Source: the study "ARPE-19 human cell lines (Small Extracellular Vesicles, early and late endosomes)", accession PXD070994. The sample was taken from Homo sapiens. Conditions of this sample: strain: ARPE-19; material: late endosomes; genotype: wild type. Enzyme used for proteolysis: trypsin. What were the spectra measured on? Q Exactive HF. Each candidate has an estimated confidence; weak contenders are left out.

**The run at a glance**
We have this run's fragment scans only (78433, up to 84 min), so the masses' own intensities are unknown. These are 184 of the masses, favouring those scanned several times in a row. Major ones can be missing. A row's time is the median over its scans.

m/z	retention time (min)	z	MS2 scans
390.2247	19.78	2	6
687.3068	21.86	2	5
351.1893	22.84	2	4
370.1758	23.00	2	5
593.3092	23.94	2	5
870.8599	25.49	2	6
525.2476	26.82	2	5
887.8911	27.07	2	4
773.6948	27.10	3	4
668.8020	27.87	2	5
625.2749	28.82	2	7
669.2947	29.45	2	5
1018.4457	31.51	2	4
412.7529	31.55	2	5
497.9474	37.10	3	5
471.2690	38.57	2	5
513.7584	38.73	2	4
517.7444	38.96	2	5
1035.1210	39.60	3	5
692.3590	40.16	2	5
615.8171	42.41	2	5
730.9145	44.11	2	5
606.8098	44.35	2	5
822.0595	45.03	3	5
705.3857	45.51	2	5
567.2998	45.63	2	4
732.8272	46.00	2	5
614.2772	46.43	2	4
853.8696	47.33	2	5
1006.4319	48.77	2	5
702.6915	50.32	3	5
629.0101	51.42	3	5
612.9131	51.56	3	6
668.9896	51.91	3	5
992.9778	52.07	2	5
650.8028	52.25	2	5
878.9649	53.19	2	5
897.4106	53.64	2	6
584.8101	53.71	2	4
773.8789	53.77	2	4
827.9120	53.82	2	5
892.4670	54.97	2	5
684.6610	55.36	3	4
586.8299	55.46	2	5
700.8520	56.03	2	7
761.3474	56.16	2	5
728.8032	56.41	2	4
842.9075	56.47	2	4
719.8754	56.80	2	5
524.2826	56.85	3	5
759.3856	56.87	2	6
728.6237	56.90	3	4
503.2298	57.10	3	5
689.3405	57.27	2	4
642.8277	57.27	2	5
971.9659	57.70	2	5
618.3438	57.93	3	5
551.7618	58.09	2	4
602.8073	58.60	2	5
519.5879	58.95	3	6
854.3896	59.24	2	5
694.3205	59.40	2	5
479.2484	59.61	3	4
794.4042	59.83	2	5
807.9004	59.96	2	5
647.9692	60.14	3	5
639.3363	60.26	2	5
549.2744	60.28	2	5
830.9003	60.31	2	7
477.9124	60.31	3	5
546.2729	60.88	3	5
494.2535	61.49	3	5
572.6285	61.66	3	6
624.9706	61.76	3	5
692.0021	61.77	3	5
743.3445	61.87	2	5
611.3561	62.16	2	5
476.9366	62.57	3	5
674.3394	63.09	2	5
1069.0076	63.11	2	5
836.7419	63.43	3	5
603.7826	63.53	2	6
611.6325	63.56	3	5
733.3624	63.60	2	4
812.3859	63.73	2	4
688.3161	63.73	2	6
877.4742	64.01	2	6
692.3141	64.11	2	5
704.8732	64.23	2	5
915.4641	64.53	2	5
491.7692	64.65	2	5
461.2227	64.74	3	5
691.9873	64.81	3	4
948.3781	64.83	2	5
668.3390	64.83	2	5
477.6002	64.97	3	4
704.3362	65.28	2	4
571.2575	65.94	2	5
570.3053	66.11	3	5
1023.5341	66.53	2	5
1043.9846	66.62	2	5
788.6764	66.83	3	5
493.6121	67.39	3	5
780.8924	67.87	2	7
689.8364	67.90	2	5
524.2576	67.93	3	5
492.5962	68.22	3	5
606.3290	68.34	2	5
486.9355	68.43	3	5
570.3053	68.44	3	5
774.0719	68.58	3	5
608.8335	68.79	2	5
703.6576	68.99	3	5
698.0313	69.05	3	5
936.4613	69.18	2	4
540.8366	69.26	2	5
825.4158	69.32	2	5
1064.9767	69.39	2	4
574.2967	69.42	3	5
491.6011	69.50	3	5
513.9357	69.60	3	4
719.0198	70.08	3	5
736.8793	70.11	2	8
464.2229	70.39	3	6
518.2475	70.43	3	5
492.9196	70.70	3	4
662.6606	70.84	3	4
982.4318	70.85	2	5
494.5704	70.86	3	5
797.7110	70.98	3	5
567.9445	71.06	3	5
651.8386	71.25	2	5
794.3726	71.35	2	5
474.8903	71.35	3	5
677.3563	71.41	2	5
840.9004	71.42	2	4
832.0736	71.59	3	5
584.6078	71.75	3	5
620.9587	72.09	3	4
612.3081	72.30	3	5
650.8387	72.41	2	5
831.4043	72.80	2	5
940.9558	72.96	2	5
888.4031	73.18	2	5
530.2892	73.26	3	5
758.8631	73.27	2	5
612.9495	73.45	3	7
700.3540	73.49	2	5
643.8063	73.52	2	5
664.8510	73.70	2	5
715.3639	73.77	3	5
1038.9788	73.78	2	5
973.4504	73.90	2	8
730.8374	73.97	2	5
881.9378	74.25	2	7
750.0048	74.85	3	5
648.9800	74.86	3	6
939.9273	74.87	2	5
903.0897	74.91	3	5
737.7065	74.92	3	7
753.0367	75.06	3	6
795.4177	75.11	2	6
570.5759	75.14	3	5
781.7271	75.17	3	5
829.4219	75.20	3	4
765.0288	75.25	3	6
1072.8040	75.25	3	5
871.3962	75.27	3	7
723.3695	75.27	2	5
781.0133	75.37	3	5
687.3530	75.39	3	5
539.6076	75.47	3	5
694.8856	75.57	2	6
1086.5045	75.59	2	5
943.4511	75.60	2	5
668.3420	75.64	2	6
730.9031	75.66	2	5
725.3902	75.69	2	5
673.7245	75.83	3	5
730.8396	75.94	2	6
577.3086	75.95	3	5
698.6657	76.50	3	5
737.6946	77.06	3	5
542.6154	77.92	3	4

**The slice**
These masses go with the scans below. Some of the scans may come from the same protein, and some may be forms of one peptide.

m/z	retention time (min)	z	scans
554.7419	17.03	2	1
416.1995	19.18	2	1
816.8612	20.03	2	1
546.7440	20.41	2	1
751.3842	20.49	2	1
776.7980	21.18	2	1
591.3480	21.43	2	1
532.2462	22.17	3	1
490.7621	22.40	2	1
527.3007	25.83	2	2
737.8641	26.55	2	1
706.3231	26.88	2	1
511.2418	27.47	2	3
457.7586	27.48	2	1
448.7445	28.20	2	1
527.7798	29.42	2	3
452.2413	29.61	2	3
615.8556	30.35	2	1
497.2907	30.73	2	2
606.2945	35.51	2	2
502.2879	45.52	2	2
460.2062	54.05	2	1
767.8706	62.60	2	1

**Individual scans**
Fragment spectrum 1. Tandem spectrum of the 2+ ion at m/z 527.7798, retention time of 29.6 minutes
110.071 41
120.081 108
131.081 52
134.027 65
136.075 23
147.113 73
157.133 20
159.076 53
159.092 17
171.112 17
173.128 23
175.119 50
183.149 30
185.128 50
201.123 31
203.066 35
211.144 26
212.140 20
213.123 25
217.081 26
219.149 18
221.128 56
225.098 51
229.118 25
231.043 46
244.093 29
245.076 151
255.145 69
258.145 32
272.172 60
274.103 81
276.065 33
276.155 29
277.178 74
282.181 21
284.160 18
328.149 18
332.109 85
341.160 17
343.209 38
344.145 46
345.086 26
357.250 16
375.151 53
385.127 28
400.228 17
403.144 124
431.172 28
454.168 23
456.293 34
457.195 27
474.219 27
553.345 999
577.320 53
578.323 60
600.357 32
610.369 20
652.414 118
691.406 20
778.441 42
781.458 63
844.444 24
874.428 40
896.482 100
Proposed peptide: ASDEVPLAPR, probability 99%
From: Adenosine 3'-phospho 5'-phosphosulfate transporter 1 (SLC35B2, Q8TB61)
Labelled peaks:
y1 +R: 175.119
y2 +P: 272.172
y3 +A: 343.209
y4 +L: 456.293
y5 +P: 553.345
y5++: 277.178
y6 +V: 652.414
y7 +E: 781.458
y8 +D: 896.482
b2 +AS: 159.076
b3 +D: 274.103
b4 +E: 403.144
y2-NH3: 255.145
a2: 131.081
a4: 375.151
LA-CO internal: 157.133
PL-CO internal: 183.149
LA internal: 185.128
EV-CO internal: 201.123
SD internal: 203.066
PL internal: 211.144
DE-CO internal: 217.081
EV internal: 229.118
DE internal: 245.076
PLA internal: 282.181
SDE internal: 332.109
DEV internal: 344.145

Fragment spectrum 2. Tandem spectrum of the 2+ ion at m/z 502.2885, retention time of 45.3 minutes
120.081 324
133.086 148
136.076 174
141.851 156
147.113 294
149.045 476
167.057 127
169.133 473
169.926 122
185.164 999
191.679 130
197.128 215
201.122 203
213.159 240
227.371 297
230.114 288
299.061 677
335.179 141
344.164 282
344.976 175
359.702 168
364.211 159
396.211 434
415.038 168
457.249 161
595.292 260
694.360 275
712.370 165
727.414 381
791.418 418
Proposed peptide: VIPVM[+15.9949]LMGK, probability 70%; or VIPVMLM[+15.9949]GK, probability 25%
The peaks do not settle the modification site.
From: Adenosine 3'-phospho 5'-phosphosulfate transporter 1 (SLC35B2, Q8TB61)
Labelled peaks, taking the likeliest candidate:
y1 +K: 147.113
y3 +MG: 335.179
y5 +M[+15.9949]L: 595.292
y6 +V: 694.360
y7 +P: 791.418
y7++: 396.211
b2 +VI: 213.159
y7-CH4SO: 727.414
y7-CH4SO++: 364.211
a2: 185.164
PVM[+15.9949] internal: 344.164
IPVM[+15.9949] internal: 457.249

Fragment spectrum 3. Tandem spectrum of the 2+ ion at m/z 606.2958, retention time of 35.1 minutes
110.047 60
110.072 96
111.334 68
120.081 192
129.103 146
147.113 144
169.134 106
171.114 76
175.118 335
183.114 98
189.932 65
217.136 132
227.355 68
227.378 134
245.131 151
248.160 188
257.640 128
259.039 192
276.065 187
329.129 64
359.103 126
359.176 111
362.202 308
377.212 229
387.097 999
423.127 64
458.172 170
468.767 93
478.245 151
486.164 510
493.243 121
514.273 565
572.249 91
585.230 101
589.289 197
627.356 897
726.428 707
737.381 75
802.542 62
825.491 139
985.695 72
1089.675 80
Proposed peptide: C[+39.9949]DQVVLHTTR, probability 75%
From: Plexin-D1 (PLXND1, Q9Y4D7), if the peptide is right
Labelled peaks:
y1 +R: 175.118
y3 +TT: 377.212
y4 +H: 514.273
y5 +L: 627.356
y6 +V: 726.428
y7 +V: 825.491
b2 +C[+39.9949]D: 259.039
b3 +Q: 387.097
b4 +V: 486.164
b5 +V: 585.230
y8-NH3++: 468.767
a3: 359.103
a4: 458.172
immonium H: 110.072

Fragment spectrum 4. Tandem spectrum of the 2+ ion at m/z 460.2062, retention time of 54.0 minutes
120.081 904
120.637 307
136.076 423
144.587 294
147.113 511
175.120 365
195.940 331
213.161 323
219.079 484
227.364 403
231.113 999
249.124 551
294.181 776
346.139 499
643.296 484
Proposed peptide: EFSMMFK, probability 70%
From: Spectrin alpha chain, non-erythrocytic 1 (SPTAN1, Q13813), if the peptide is right
Labelled peaks:
y1 +K: 147.113
y2 +F: 294.181
y5 +SMM: 643.296
b3-H2O: 346.139
a2: 249.124
SM internal: 219.079
immonium F: 120.081

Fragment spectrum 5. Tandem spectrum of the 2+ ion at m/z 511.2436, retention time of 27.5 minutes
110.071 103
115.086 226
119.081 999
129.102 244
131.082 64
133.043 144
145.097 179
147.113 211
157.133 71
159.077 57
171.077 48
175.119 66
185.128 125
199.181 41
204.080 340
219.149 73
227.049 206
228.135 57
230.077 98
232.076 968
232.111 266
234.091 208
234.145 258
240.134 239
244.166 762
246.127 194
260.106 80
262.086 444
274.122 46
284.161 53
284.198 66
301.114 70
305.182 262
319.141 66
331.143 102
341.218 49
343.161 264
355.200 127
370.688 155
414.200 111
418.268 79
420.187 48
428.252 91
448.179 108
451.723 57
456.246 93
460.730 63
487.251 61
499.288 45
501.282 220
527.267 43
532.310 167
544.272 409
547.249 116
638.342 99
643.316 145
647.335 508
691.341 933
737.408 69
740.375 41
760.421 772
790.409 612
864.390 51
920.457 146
Proposed peptide: AC[+57.0215]VFGNEPK, probability 99%
From: Adenosine 3'-phospho 5'-phosphosulfate transporter 1 (SLC35B2, Q8TB61)
Labelled peaks:
y1 +K: 147.113
y2 +P: 244.166
y4 +NE: 487.251
y5 +G: 544.272
y6 +F: 691.341
y7 +V: 790.409
b2 +AC[+57.0215]: 232.076
b3 +V: 331.143
y1-H2O: 129.102
y3-H2O: 355.200
a2: 204.080
GNE internal: 301.114
FGN internal: 319.141
immonium C(cam): 133.043

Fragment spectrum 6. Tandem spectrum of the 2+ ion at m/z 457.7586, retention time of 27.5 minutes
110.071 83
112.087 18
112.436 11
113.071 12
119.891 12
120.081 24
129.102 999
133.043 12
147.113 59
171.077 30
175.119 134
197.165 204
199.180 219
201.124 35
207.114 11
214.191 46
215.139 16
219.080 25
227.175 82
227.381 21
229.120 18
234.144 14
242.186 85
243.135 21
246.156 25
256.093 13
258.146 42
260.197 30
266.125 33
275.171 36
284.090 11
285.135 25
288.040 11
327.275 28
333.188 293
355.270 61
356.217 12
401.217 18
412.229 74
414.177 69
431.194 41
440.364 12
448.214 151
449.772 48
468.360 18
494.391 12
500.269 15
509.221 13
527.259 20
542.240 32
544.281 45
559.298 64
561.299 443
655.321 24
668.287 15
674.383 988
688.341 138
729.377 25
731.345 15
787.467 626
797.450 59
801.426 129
Proposed peptide: ILEFHQK, probability 99%
From: FERM, ARHGEF and pleckstrin domain-containing protein 2 (FARP2, O94887)
Labelled peaks:
y1 +K: 147.113
y2 +Q: 275.171
y3 +H: 412.229
y4 +F: 559.298
y5 +E: 688.341
y6 +L: 801.426
y6++: 401.217
b2 +IL: 227.175
b3 +E: 356.217
y1-H2O: 129.102
y2-NH3: 258.146
a2: 199.180
immonium H: 110.071
immonium F: 120.081
Likely also present: KLILDSAR/2 at m/z 458.28, with y1 175.119, b2 242.186, y2 246.156, y3 333.188, b3 355.270, y4 448.214, y5 561.299, y6 674.383, y7 787.467

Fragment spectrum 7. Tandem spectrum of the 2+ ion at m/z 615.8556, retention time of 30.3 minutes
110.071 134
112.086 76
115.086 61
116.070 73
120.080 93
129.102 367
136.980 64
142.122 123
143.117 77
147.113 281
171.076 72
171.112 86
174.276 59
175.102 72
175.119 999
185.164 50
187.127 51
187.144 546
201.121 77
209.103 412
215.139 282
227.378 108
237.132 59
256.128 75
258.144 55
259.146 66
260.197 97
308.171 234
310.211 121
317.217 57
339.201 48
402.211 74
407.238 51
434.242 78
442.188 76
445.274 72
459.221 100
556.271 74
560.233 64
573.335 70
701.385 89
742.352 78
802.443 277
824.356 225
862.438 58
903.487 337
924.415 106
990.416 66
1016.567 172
Proposed peptide: LTLTTQQQGIK, probability 99%
From: Band 4.1-like protein 4A (EPB41L4A, Q9HCS5)
Labelled peaks:
y1 +K: 147.113
y2 +I: 260.197
y3 +G: 317.217
y4 +Q: 445.274
y5 +Q: 573.335
y6 +Q: 701.385
y7 +T: 802.443
y8 +T: 903.487
y9 +L: 1016.567
b2 +LT: 215.139
y1-H2O: 129.102
b3-H2O: 310.211
a2: 187.144
TTQQ internal: 459.221

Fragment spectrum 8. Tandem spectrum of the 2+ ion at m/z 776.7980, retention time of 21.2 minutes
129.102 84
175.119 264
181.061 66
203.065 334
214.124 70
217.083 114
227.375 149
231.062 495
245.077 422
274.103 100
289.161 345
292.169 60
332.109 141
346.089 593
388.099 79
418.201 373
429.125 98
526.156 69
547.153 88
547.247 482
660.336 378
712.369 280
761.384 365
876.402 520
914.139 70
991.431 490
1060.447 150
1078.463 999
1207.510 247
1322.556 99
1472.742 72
Proposed peptide: DDDESDDTLEENR, probability 99%
From: Keratinocyte-associated transmembrane protein 2 (KCT2, Q8NC54) (or a close relative)
Labelled peaks:
y1 +R: 175.119
y2 +N: 289.161
y3 +E: 418.201
y4 +E: 547.247
y5 +L: 660.336
y6 +T: 761.384
y7 +D: 876.402
y8 +D: 991.431
y9 +S: 1078.463
y10 +E: 1207.510
y11 +D: 1322.556
b2 +DD: 231.062
b3 +D: 346.089
y9-H2O: 1060.447
a2: 203.065
ES internal: 217.083
DE internal: 245.077
DES internal: 332.109

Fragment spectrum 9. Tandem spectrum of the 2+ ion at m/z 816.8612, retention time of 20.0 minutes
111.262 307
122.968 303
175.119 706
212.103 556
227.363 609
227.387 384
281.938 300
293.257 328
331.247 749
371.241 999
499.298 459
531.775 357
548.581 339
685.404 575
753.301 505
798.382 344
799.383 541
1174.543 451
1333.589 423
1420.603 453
Proposed peptide: NPSC[+57.0215]GSDNDSVQPVR via the M+1 peak, probability 90%
From: Band 4.1-like protein 4A (EPB41L4A, Q9HCS5)
Labelled peaks:
y1 +R: 175.119
y3 +PV: 371.241
y4 +Q: 499.298
y6 +SV: 685.404
y12: 1333.589
y13 +S: 1420.603
b2 +NP: 212.103

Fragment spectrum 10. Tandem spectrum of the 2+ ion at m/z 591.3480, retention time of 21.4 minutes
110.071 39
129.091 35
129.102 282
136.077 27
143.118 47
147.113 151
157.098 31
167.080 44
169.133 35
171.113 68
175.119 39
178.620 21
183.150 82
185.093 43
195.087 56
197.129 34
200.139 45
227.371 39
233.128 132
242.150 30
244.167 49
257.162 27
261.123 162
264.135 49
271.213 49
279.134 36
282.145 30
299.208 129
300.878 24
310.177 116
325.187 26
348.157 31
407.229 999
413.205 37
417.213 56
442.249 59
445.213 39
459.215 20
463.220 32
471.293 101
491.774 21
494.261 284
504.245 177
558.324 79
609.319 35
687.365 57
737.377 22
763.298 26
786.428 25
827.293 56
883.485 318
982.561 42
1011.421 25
Proposed peptide: KAVPVESPVQK, probability 99%
From: Adenosine 3'-phospho 5'-phosphosulfate transporter 1 (SLC35B2, Q8TB61)
Labelled peaks:
y1 +K: 147.113
y4 +PVQ: 471.293
y5 +S: 558.324
y6 +E: 687.365
y7 +V: 786.428
y8 +P: 883.485
y8++: 442.249
y9 +V: 982.561
y9++: 491.774
b2 +KA: 200.139
b3 +V: 299.208
y1-H2O: 129.102
y2-H2O: 257.162
a3: 271.213
PVQ internal: 325.187
PVES internal: 413.205

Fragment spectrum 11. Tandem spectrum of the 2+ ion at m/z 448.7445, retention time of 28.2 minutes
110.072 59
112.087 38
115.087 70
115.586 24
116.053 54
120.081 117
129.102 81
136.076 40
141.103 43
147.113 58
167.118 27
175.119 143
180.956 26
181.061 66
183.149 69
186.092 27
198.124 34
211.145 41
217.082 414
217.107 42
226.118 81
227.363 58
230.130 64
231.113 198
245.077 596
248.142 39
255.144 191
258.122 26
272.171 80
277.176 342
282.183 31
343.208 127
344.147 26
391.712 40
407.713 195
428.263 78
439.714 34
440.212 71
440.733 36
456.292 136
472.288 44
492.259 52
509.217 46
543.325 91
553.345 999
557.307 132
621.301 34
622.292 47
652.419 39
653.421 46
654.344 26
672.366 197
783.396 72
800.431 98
Against scan 1, this peptide measures about 158.07 Da lighter. Shared peaks include that scan's y1, y2, y3, y4, y5, y5++ and y6. Shifted by that mass: that scan's b4 to 245.077 (b2 here).
Proposed peptide: DEVPLAPR, probability 99%
From: Adenosine 3'-phospho 5'-phosphosulfate transporter 1 (SLC35B2, Q8TB61)
Labelled peaks:
y1 +R: 175.119
y2 +P: 272.171
y3 +A: 343.208
y4 +L: 456.292
y5 +P: 553.345
y5++: 277.176
y6 +V: 652.419
b2 +DE: 245.077
b3 +V: 344.147
y2-NH3: 255.144
a2: 217.082
PL-CO internal: 183.149
PL internal: 211.145
PLA internal: 282.183
immonium R-NH3: 112.087

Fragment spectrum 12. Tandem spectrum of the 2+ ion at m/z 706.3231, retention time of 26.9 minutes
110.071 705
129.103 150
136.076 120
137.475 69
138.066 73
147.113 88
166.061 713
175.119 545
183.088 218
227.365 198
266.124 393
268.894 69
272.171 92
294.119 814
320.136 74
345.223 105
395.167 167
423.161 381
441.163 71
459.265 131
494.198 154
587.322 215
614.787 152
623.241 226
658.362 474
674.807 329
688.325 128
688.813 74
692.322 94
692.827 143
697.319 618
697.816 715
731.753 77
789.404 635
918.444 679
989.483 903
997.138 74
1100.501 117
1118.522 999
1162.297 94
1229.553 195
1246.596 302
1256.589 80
Proposed peptide: [+27.9949]-HQEAEMAQNAVR, probability 90%
From: Catenin beta-1 (CTNNB1, P35222)
Labelled peaks:
y1 +R: 175.119
y3 +AV: 345.223
y4 +N: 459.265
y5 +Q: 587.322
y6 +A: 658.362
y7 +M: 789.404
y8 +E: 918.444
y9 +A: 989.483
y10 +E: 1118.522
b1 +[+27.9949]-H: 166.061
b2 +Q: 294.119
b3 +E: 423.161
b4 +A: 494.198
b5 +E: 623.241
y11-NH3: 1229.553
y11-H2O++: 614.787
a1: 138.066
a2: 266.124
a3: 395.167
parent-H2O++: 697.319
immonium H: 110.071
parent-H2O++ isotope: 697.816

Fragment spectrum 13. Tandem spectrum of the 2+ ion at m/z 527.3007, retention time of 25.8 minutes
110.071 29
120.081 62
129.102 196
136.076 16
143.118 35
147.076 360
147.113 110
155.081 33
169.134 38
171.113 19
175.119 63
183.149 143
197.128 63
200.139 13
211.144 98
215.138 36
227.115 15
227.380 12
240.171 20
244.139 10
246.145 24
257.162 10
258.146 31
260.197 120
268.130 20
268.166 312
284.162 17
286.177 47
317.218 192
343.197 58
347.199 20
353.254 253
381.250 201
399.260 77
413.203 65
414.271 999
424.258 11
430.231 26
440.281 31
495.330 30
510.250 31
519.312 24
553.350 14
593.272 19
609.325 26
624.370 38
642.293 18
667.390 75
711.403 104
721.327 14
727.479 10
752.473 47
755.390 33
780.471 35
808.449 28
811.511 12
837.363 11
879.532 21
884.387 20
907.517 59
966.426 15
Compared with scan 10, the neutral mass is about 128.09 Da lighter. Shared peaks include that scan's b2. Moved by the same mass: that scan's y4 to 343.197 (y3 here), y5 to 430.231 (y4 here), y8 to 755.390 (y7 here).
Proposed peptide: KAVPVESPVQ, probability 99%
From: Adenosine 3'-phospho 5'-phosphosulfate transporter 1 (SLC35B2, Q8TB61)
Labelled peaks:
y1 +Q: 147.076
y2 +V: 246.145
y3 +P: 343.197
y4 +S: 430.231
y7 +PVE: 755.390
b2 +KA: 200.139
b5 +VPV: 495.330
b6 +E: 624.370
b7 +S: 711.403
b8 +P: 808.449
b9 +V: 907.517
y4-NH3: 413.203
b7-H2O++: 347.199
a9: 879.532

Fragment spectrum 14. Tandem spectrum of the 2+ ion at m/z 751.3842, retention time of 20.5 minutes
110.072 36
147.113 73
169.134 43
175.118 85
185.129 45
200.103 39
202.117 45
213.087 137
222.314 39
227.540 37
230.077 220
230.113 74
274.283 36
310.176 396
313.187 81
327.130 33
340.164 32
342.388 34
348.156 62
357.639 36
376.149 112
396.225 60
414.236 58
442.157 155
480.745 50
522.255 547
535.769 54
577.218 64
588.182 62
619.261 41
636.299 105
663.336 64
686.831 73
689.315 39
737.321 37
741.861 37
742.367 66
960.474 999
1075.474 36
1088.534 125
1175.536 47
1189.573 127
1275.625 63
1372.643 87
Proposed peptide: IAQTQPAESNSISR, probability 90%
From: Band 4.1-like protein 4A (EPB41L4A, Q9HCS5)
Labelled peaks:
y1 +R: 175.118
y6: 663.336
y9 +PAE: 960.474
y9++: 480.745
y10 +Q: 1088.534
y11 +T: 1189.573
b2 +IA: 185.129
b3 +Q: 313.187
b4 +T: 414.236
y10-H2O++: 535.769
b4-H2O: 396.225
parent-H2O++: 742.367

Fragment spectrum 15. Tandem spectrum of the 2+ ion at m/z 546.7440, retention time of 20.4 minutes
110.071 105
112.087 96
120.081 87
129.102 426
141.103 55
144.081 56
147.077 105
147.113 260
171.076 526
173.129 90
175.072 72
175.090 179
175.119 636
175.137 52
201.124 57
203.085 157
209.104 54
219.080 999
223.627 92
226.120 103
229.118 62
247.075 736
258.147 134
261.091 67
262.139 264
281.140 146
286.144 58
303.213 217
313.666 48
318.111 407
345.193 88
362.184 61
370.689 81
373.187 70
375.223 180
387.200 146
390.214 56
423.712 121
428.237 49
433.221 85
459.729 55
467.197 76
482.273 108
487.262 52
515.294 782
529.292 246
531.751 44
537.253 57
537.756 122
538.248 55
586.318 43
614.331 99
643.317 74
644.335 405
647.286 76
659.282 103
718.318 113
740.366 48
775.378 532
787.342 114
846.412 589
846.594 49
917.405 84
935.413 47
Proposed peptide: DMAMEPDRK, probability 99%
From: Catenin beta-1 (CTNNB1, P35222)
Labelled peaks:
y1 +K: 147.113
y2 +R: 303.213
y4 +PD: 515.294
y4++: 258.147
y5 +E: 644.335
y6 +M: 775.378
y7 +A: 846.412
y7++: 423.712
b2 +DM: 247.075
b3 +A: 318.111
y1-H2O: 129.102
y5-H2O++: 313.666
a2: 219.080
MA-CO internal: 175.090
MA internal: 203.085
ME internal: 261.091
immonium R-NH3: 112.087

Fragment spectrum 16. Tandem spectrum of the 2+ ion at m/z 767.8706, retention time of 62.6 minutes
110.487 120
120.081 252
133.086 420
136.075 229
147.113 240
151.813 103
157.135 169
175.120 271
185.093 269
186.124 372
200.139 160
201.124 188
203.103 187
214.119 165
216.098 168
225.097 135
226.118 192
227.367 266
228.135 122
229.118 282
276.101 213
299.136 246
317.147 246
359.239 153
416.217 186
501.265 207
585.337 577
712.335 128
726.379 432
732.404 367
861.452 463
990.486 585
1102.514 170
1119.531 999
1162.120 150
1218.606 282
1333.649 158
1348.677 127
Proposed peptide: TTNVEEEFPELAR, probability 99%
From: Glycerophosphodiester phosphodiesterase domain-containing protein 5 (GDPD5, Q8WTR4)
Labelled peaks:
y1 +R: 175.120
y3 +LA: 359.239
y5 +PE: 585.337
y6 +F: 732.404
y7 +E: 861.452
y8 +E: 990.486
y9 +E: 1119.531
y10 +V: 1218.606
b2 +TT: 203.103
b3 +N: 317.147
b4 +V: 416.217
y9-NH3: 1102.514
b2-H2O: 185.093
b3-H2O: 299.136
NV-CO internal: 186.124
VE-CO internal: 201.124
NV internal: 214.119
TN internal: 216.098
VE internal: 229.118
immonium F: 120.081

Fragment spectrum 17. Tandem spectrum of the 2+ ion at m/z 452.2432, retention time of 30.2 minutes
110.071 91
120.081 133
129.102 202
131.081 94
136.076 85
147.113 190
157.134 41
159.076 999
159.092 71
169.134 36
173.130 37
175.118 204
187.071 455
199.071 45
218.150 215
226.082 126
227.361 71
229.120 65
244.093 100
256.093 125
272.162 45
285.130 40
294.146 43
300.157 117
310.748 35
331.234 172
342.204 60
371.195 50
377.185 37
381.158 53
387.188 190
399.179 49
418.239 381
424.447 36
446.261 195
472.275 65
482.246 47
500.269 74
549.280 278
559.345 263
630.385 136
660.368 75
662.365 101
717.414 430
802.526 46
Proposed peptide: GESALDLAK, probability 99%
From: Palmitoyltransferase ZDHHC17 (ZDHHC17, Q8IUH5)
Labelled peaks:
y1 +K: 147.113
y2 +A: 218.150
y3 +L: 331.234
y4 +D: 446.261
y5 +L: 559.345
y6 +A: 630.385
y7 +S: 717.414
b2 +GE: 187.071
y1-H2O: 129.102
b3-H2O: 256.093
a2: 159.076
LD internal: 229.120
SAL internal: 272.162
ALD internal: 300.157
LDL internal: 342.204
SALD internal: 387.188

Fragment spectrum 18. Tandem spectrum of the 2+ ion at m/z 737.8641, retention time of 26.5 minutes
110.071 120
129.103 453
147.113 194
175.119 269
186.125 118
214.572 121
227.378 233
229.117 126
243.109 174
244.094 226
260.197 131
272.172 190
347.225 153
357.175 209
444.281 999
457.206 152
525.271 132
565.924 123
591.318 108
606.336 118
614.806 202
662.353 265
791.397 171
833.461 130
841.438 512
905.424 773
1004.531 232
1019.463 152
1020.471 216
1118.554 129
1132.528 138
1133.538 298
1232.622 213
Proposed peptide: LDQNVNEAM[+15.9949]PSLK, probability 99%
From: Keratinocyte-associated transmembrane protein 2 (KCT2, Q8NC54) (or a close relative)
Labelled peaks:
y1 +K: 147.113
y2 +L: 260.197
y3 +S: 347.225
y4 +P: 444.281
y5 +M[+15.9949]: 591.318
y6 +A: 662.353
y7 +E: 791.397
y8 +N: 905.424
y10 +NV: 1118.554
b2 +LD: 229.117
b3 +Q: 357.175
y1-H2O: 129.103
y8-CH4SO: 841.438
y11-H2O++: 614.806
QN internal: 243.109
DQ internal: 244.094
DQNV internal: 457.206

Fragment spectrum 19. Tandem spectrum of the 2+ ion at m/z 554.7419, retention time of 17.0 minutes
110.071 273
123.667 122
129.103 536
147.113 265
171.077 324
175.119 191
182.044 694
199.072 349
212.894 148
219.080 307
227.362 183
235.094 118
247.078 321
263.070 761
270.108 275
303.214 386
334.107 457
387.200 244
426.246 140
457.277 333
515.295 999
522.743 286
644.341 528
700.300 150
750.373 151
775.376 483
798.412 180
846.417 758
Compared with scan 15, this peptide measures about 16.00 Da heavier. The peaks in common include that scan's y1, y2, y4, y5, y6 and y7. Shifted by that mass: that scan's b2 to 263.070, b3 to 334.107.
Proposed peptide: DM[+15.9949]AMEPDRK, probability 99%
From: Catenin beta-1 (CTNNB1, P35222)
Labelled peaks:
y1 +K: 147.113
y2 +R: 303.214
y4 +PD: 515.295
y5 +E: 644.341
y6 +M: 775.376
y7 +A: 846.417
b2 +DM[+15.9949]: 263.070
b3 +A: 334.107
y1-H2O: 129.103
b2-CH4SO: 199.072
b3-CH4SO: 270.108
parent-CH4SO++: 522.743
M[+15.9949]A internal: 219.080

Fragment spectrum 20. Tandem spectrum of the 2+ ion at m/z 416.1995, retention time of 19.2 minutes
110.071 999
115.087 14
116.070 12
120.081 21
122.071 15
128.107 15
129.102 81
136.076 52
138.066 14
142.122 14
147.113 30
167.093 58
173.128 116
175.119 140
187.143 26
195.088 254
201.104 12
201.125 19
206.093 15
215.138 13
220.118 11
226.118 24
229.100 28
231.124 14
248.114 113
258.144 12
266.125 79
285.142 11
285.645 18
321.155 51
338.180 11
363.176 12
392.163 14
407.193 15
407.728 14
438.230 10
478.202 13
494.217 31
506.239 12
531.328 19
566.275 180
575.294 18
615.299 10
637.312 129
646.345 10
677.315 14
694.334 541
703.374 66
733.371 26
Proposed peptide: HGAPMYR, probability 99%
From: Adenosine 3'-phospho 5'-phosphosulfate transporter 1 (SLC35B2, Q8TB61)
Labelled peaks:
y1 +R: 175.119
y2 +Y: 338.180
y4 +PM: 566.275
y5 +A: 637.312
y6 +G: 694.334
b2 +HG: 195.088
b3 +A: 266.125
b4 +P: 363.176
b5 +M: 494.217
y2-NH3: 321.155
b3-H2O: 248.114
a2: 167.093
parent-H2O++: 407.193
PM-CO internal: 201.104
GAP internal: 226.118
PM internal: 229.100
PMY internal: 392.163
immonium H: 110.071
immonium Y: 136.076

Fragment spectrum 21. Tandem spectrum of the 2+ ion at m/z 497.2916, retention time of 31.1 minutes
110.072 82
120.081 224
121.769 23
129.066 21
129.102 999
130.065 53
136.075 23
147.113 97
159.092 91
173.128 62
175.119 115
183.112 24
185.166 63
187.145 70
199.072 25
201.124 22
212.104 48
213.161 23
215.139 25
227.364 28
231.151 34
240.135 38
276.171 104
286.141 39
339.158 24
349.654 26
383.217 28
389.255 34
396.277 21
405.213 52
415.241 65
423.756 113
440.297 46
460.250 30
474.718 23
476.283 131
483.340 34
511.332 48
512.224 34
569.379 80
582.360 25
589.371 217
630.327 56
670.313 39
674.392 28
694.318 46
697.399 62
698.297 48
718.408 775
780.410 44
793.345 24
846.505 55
Proposed peptide: FKELSTLR, probability 90%
From: Spectrin alpha chain, non-erythrocytic 1 (SPTAN1, Q13813)
Labelled peaks:
y1 +R: 175.119
y3 +TL: 389.255
y4 +S: 476.283
y5 +L: 589.371
y6 +E: 718.408
y7 +K: 846.505
y7++: 423.756
b2 +FK: 276.171
b3 +E: 405.213
y7-NH3++: 415.241
LS-CO internal: 173.128
LS-H2O internal: 183.112
TL-CO internal: 187.145
LS internal: 201.124
TL internal: 215.139
immonium F: 120.081

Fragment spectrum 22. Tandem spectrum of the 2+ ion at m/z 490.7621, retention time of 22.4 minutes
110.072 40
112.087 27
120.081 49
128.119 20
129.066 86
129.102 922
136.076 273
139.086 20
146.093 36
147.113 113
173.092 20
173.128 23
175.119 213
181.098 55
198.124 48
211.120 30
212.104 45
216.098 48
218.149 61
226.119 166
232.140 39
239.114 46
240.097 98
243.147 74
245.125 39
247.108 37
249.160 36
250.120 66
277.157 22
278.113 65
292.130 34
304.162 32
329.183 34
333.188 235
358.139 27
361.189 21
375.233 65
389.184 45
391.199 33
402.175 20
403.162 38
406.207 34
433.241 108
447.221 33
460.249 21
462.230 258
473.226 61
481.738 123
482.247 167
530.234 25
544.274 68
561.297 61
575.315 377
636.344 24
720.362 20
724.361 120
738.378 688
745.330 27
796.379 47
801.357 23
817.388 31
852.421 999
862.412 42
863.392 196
Proposed peptide: KNYLETGR, probability 99%
From: Adenosine 3'-phospho 5'-phosphosulfate transporter 1 (SLC35B2, Q8TB61)
Labelled peaks:
y1 +R: 175.119
y2 +G: 232.140
y3 +T: 333.188
y4 +E: 462.230
y5 +L: 575.315
y6 +Y: 738.378
y7 +N: 852.421
b2 +KN: 243.147
b3 +Y: 406.207
y6-H2O: 720.362
b2-NH3: 226.119
b3-NH3: 389.184
parent-NH3++: 482.247
YL-CO internal: 249.160
NY-CO internal: 250.120
YL internal: 277.157
NY internal: 278.113
NYL internal: 391.199
immonium R-NH3: 112.087
immonium Y: 136.076

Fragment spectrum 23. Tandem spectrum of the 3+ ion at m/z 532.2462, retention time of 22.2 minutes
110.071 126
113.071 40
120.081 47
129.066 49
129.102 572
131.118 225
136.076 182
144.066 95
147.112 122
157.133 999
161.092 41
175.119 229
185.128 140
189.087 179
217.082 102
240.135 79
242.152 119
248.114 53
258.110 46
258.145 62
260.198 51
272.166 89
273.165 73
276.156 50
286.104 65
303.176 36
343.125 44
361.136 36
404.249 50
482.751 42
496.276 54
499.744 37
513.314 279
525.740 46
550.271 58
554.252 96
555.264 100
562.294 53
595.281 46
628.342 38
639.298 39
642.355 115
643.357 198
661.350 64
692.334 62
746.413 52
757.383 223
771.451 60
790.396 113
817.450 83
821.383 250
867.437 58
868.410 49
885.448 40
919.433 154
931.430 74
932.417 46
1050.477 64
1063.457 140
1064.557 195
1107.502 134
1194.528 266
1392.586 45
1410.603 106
Proposed peptide: AIDTSGMEEQEKEK, probability 99%
From: Protein EFR3 homolog A (EFR3A, Q14156)
Labelled peaks:
y1 +K: 147.112
y2 +E: 276.156
y3 +K: 404.249
y5 +QE: 661.350
y6 +E: 790.396
y7 +E: 919.433
y8 +M: 1050.477
y8++: 525.740
y9 +G: 1107.502
y9++: 554.252
y10 +S: 1194.528
y12 +DT: 1410.603
b2 +AI: 185.128
y1-H2O: 129.102
y2-H2O: 258.145
y12-H2O: 1392.586
a2: 157.133
DTSG internal: 361.136

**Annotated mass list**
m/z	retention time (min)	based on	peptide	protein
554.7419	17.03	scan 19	DM[+15.9949]AMEPDRK	CTNNB1
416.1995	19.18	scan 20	HGAPMYR	SLC35B2
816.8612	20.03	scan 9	NPSC[+57.0215]GSDNDSVQPVR via the M+1 peak	EPB41L4A
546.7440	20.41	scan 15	DMAMEPDRK	CTNNB1
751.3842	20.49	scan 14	IAQTQPAESNSISR	EPB41L4A
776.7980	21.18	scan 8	DDDESDDTLEENR	KCT2 (or a close relative)
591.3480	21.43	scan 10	KAVPVESPVQK	SLC35B2
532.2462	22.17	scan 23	AIDTSGMEEQEKEK	EFR3A
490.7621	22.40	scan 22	KNYLETGR	SLC35B2
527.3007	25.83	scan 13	KAVPVESPVQ	SLC35B2
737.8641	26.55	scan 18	LDQNVNEAM[+15.9949]PSLK	KCT2 (or a close relative)
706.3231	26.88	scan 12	[+27.9949]-HQEAEMAQNAVR	CTNNB1
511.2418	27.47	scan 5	AC[+57.0215]VFGNEPK	SLC35B2
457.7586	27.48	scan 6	ILEFHQK	FARP2
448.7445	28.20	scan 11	DEVPLAPR	SLC35B2
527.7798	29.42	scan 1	ASDEVPLAPR	SLC35B2
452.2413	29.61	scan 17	GESALDLAK	ZDHHC17
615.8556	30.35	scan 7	LTLTTQQQGIK	EPB41L4A
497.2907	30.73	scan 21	FKELSTLR	SPTAN1
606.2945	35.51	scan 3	C[+39.9949]DQVVLHTTR (uncertain)	PLXND1, if the peptide is right
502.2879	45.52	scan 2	VIPVM[+15.9949]LMGK (site uncertain)	SLC35B2
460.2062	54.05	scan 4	EFSMMFK (uncertain)	SPTAN1, if the peptide is right
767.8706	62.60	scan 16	TTNVEEEFPELAR	GDPD5

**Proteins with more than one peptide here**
- Scans 1, 2, 5, 10, 11, 13, 20 and 22: 8 peptides of Adenosine 3'-phospho 5'-phosphosulfate transporter 1 (SLC35B2, Q8TB61). These scans cover residues 63-70, 79-97, 179-185, 220-228 and 421-431 of its 432 residues.
- Scans 7, 9 and 14: 3 peptides of Band 4.1-like protein 4A (EPB41L4A, Q9HCS5). These scans cover residues 23-33, 356-369 and 443-457 of its 686 residues.
- Scans 8 and 18: 2 peptides of Keratinocyte-associated transmembrane protein 2 (KCT2, Q8NC54). These scans cover residues 161-173 and 246-258 of its 265 residues.
- Scans 12, 15 and 19: 2 peptides of Catenin beta-1 (CTNNB1, P35222). These scans cover residues 11-19 and 475-486 of its 781 residues.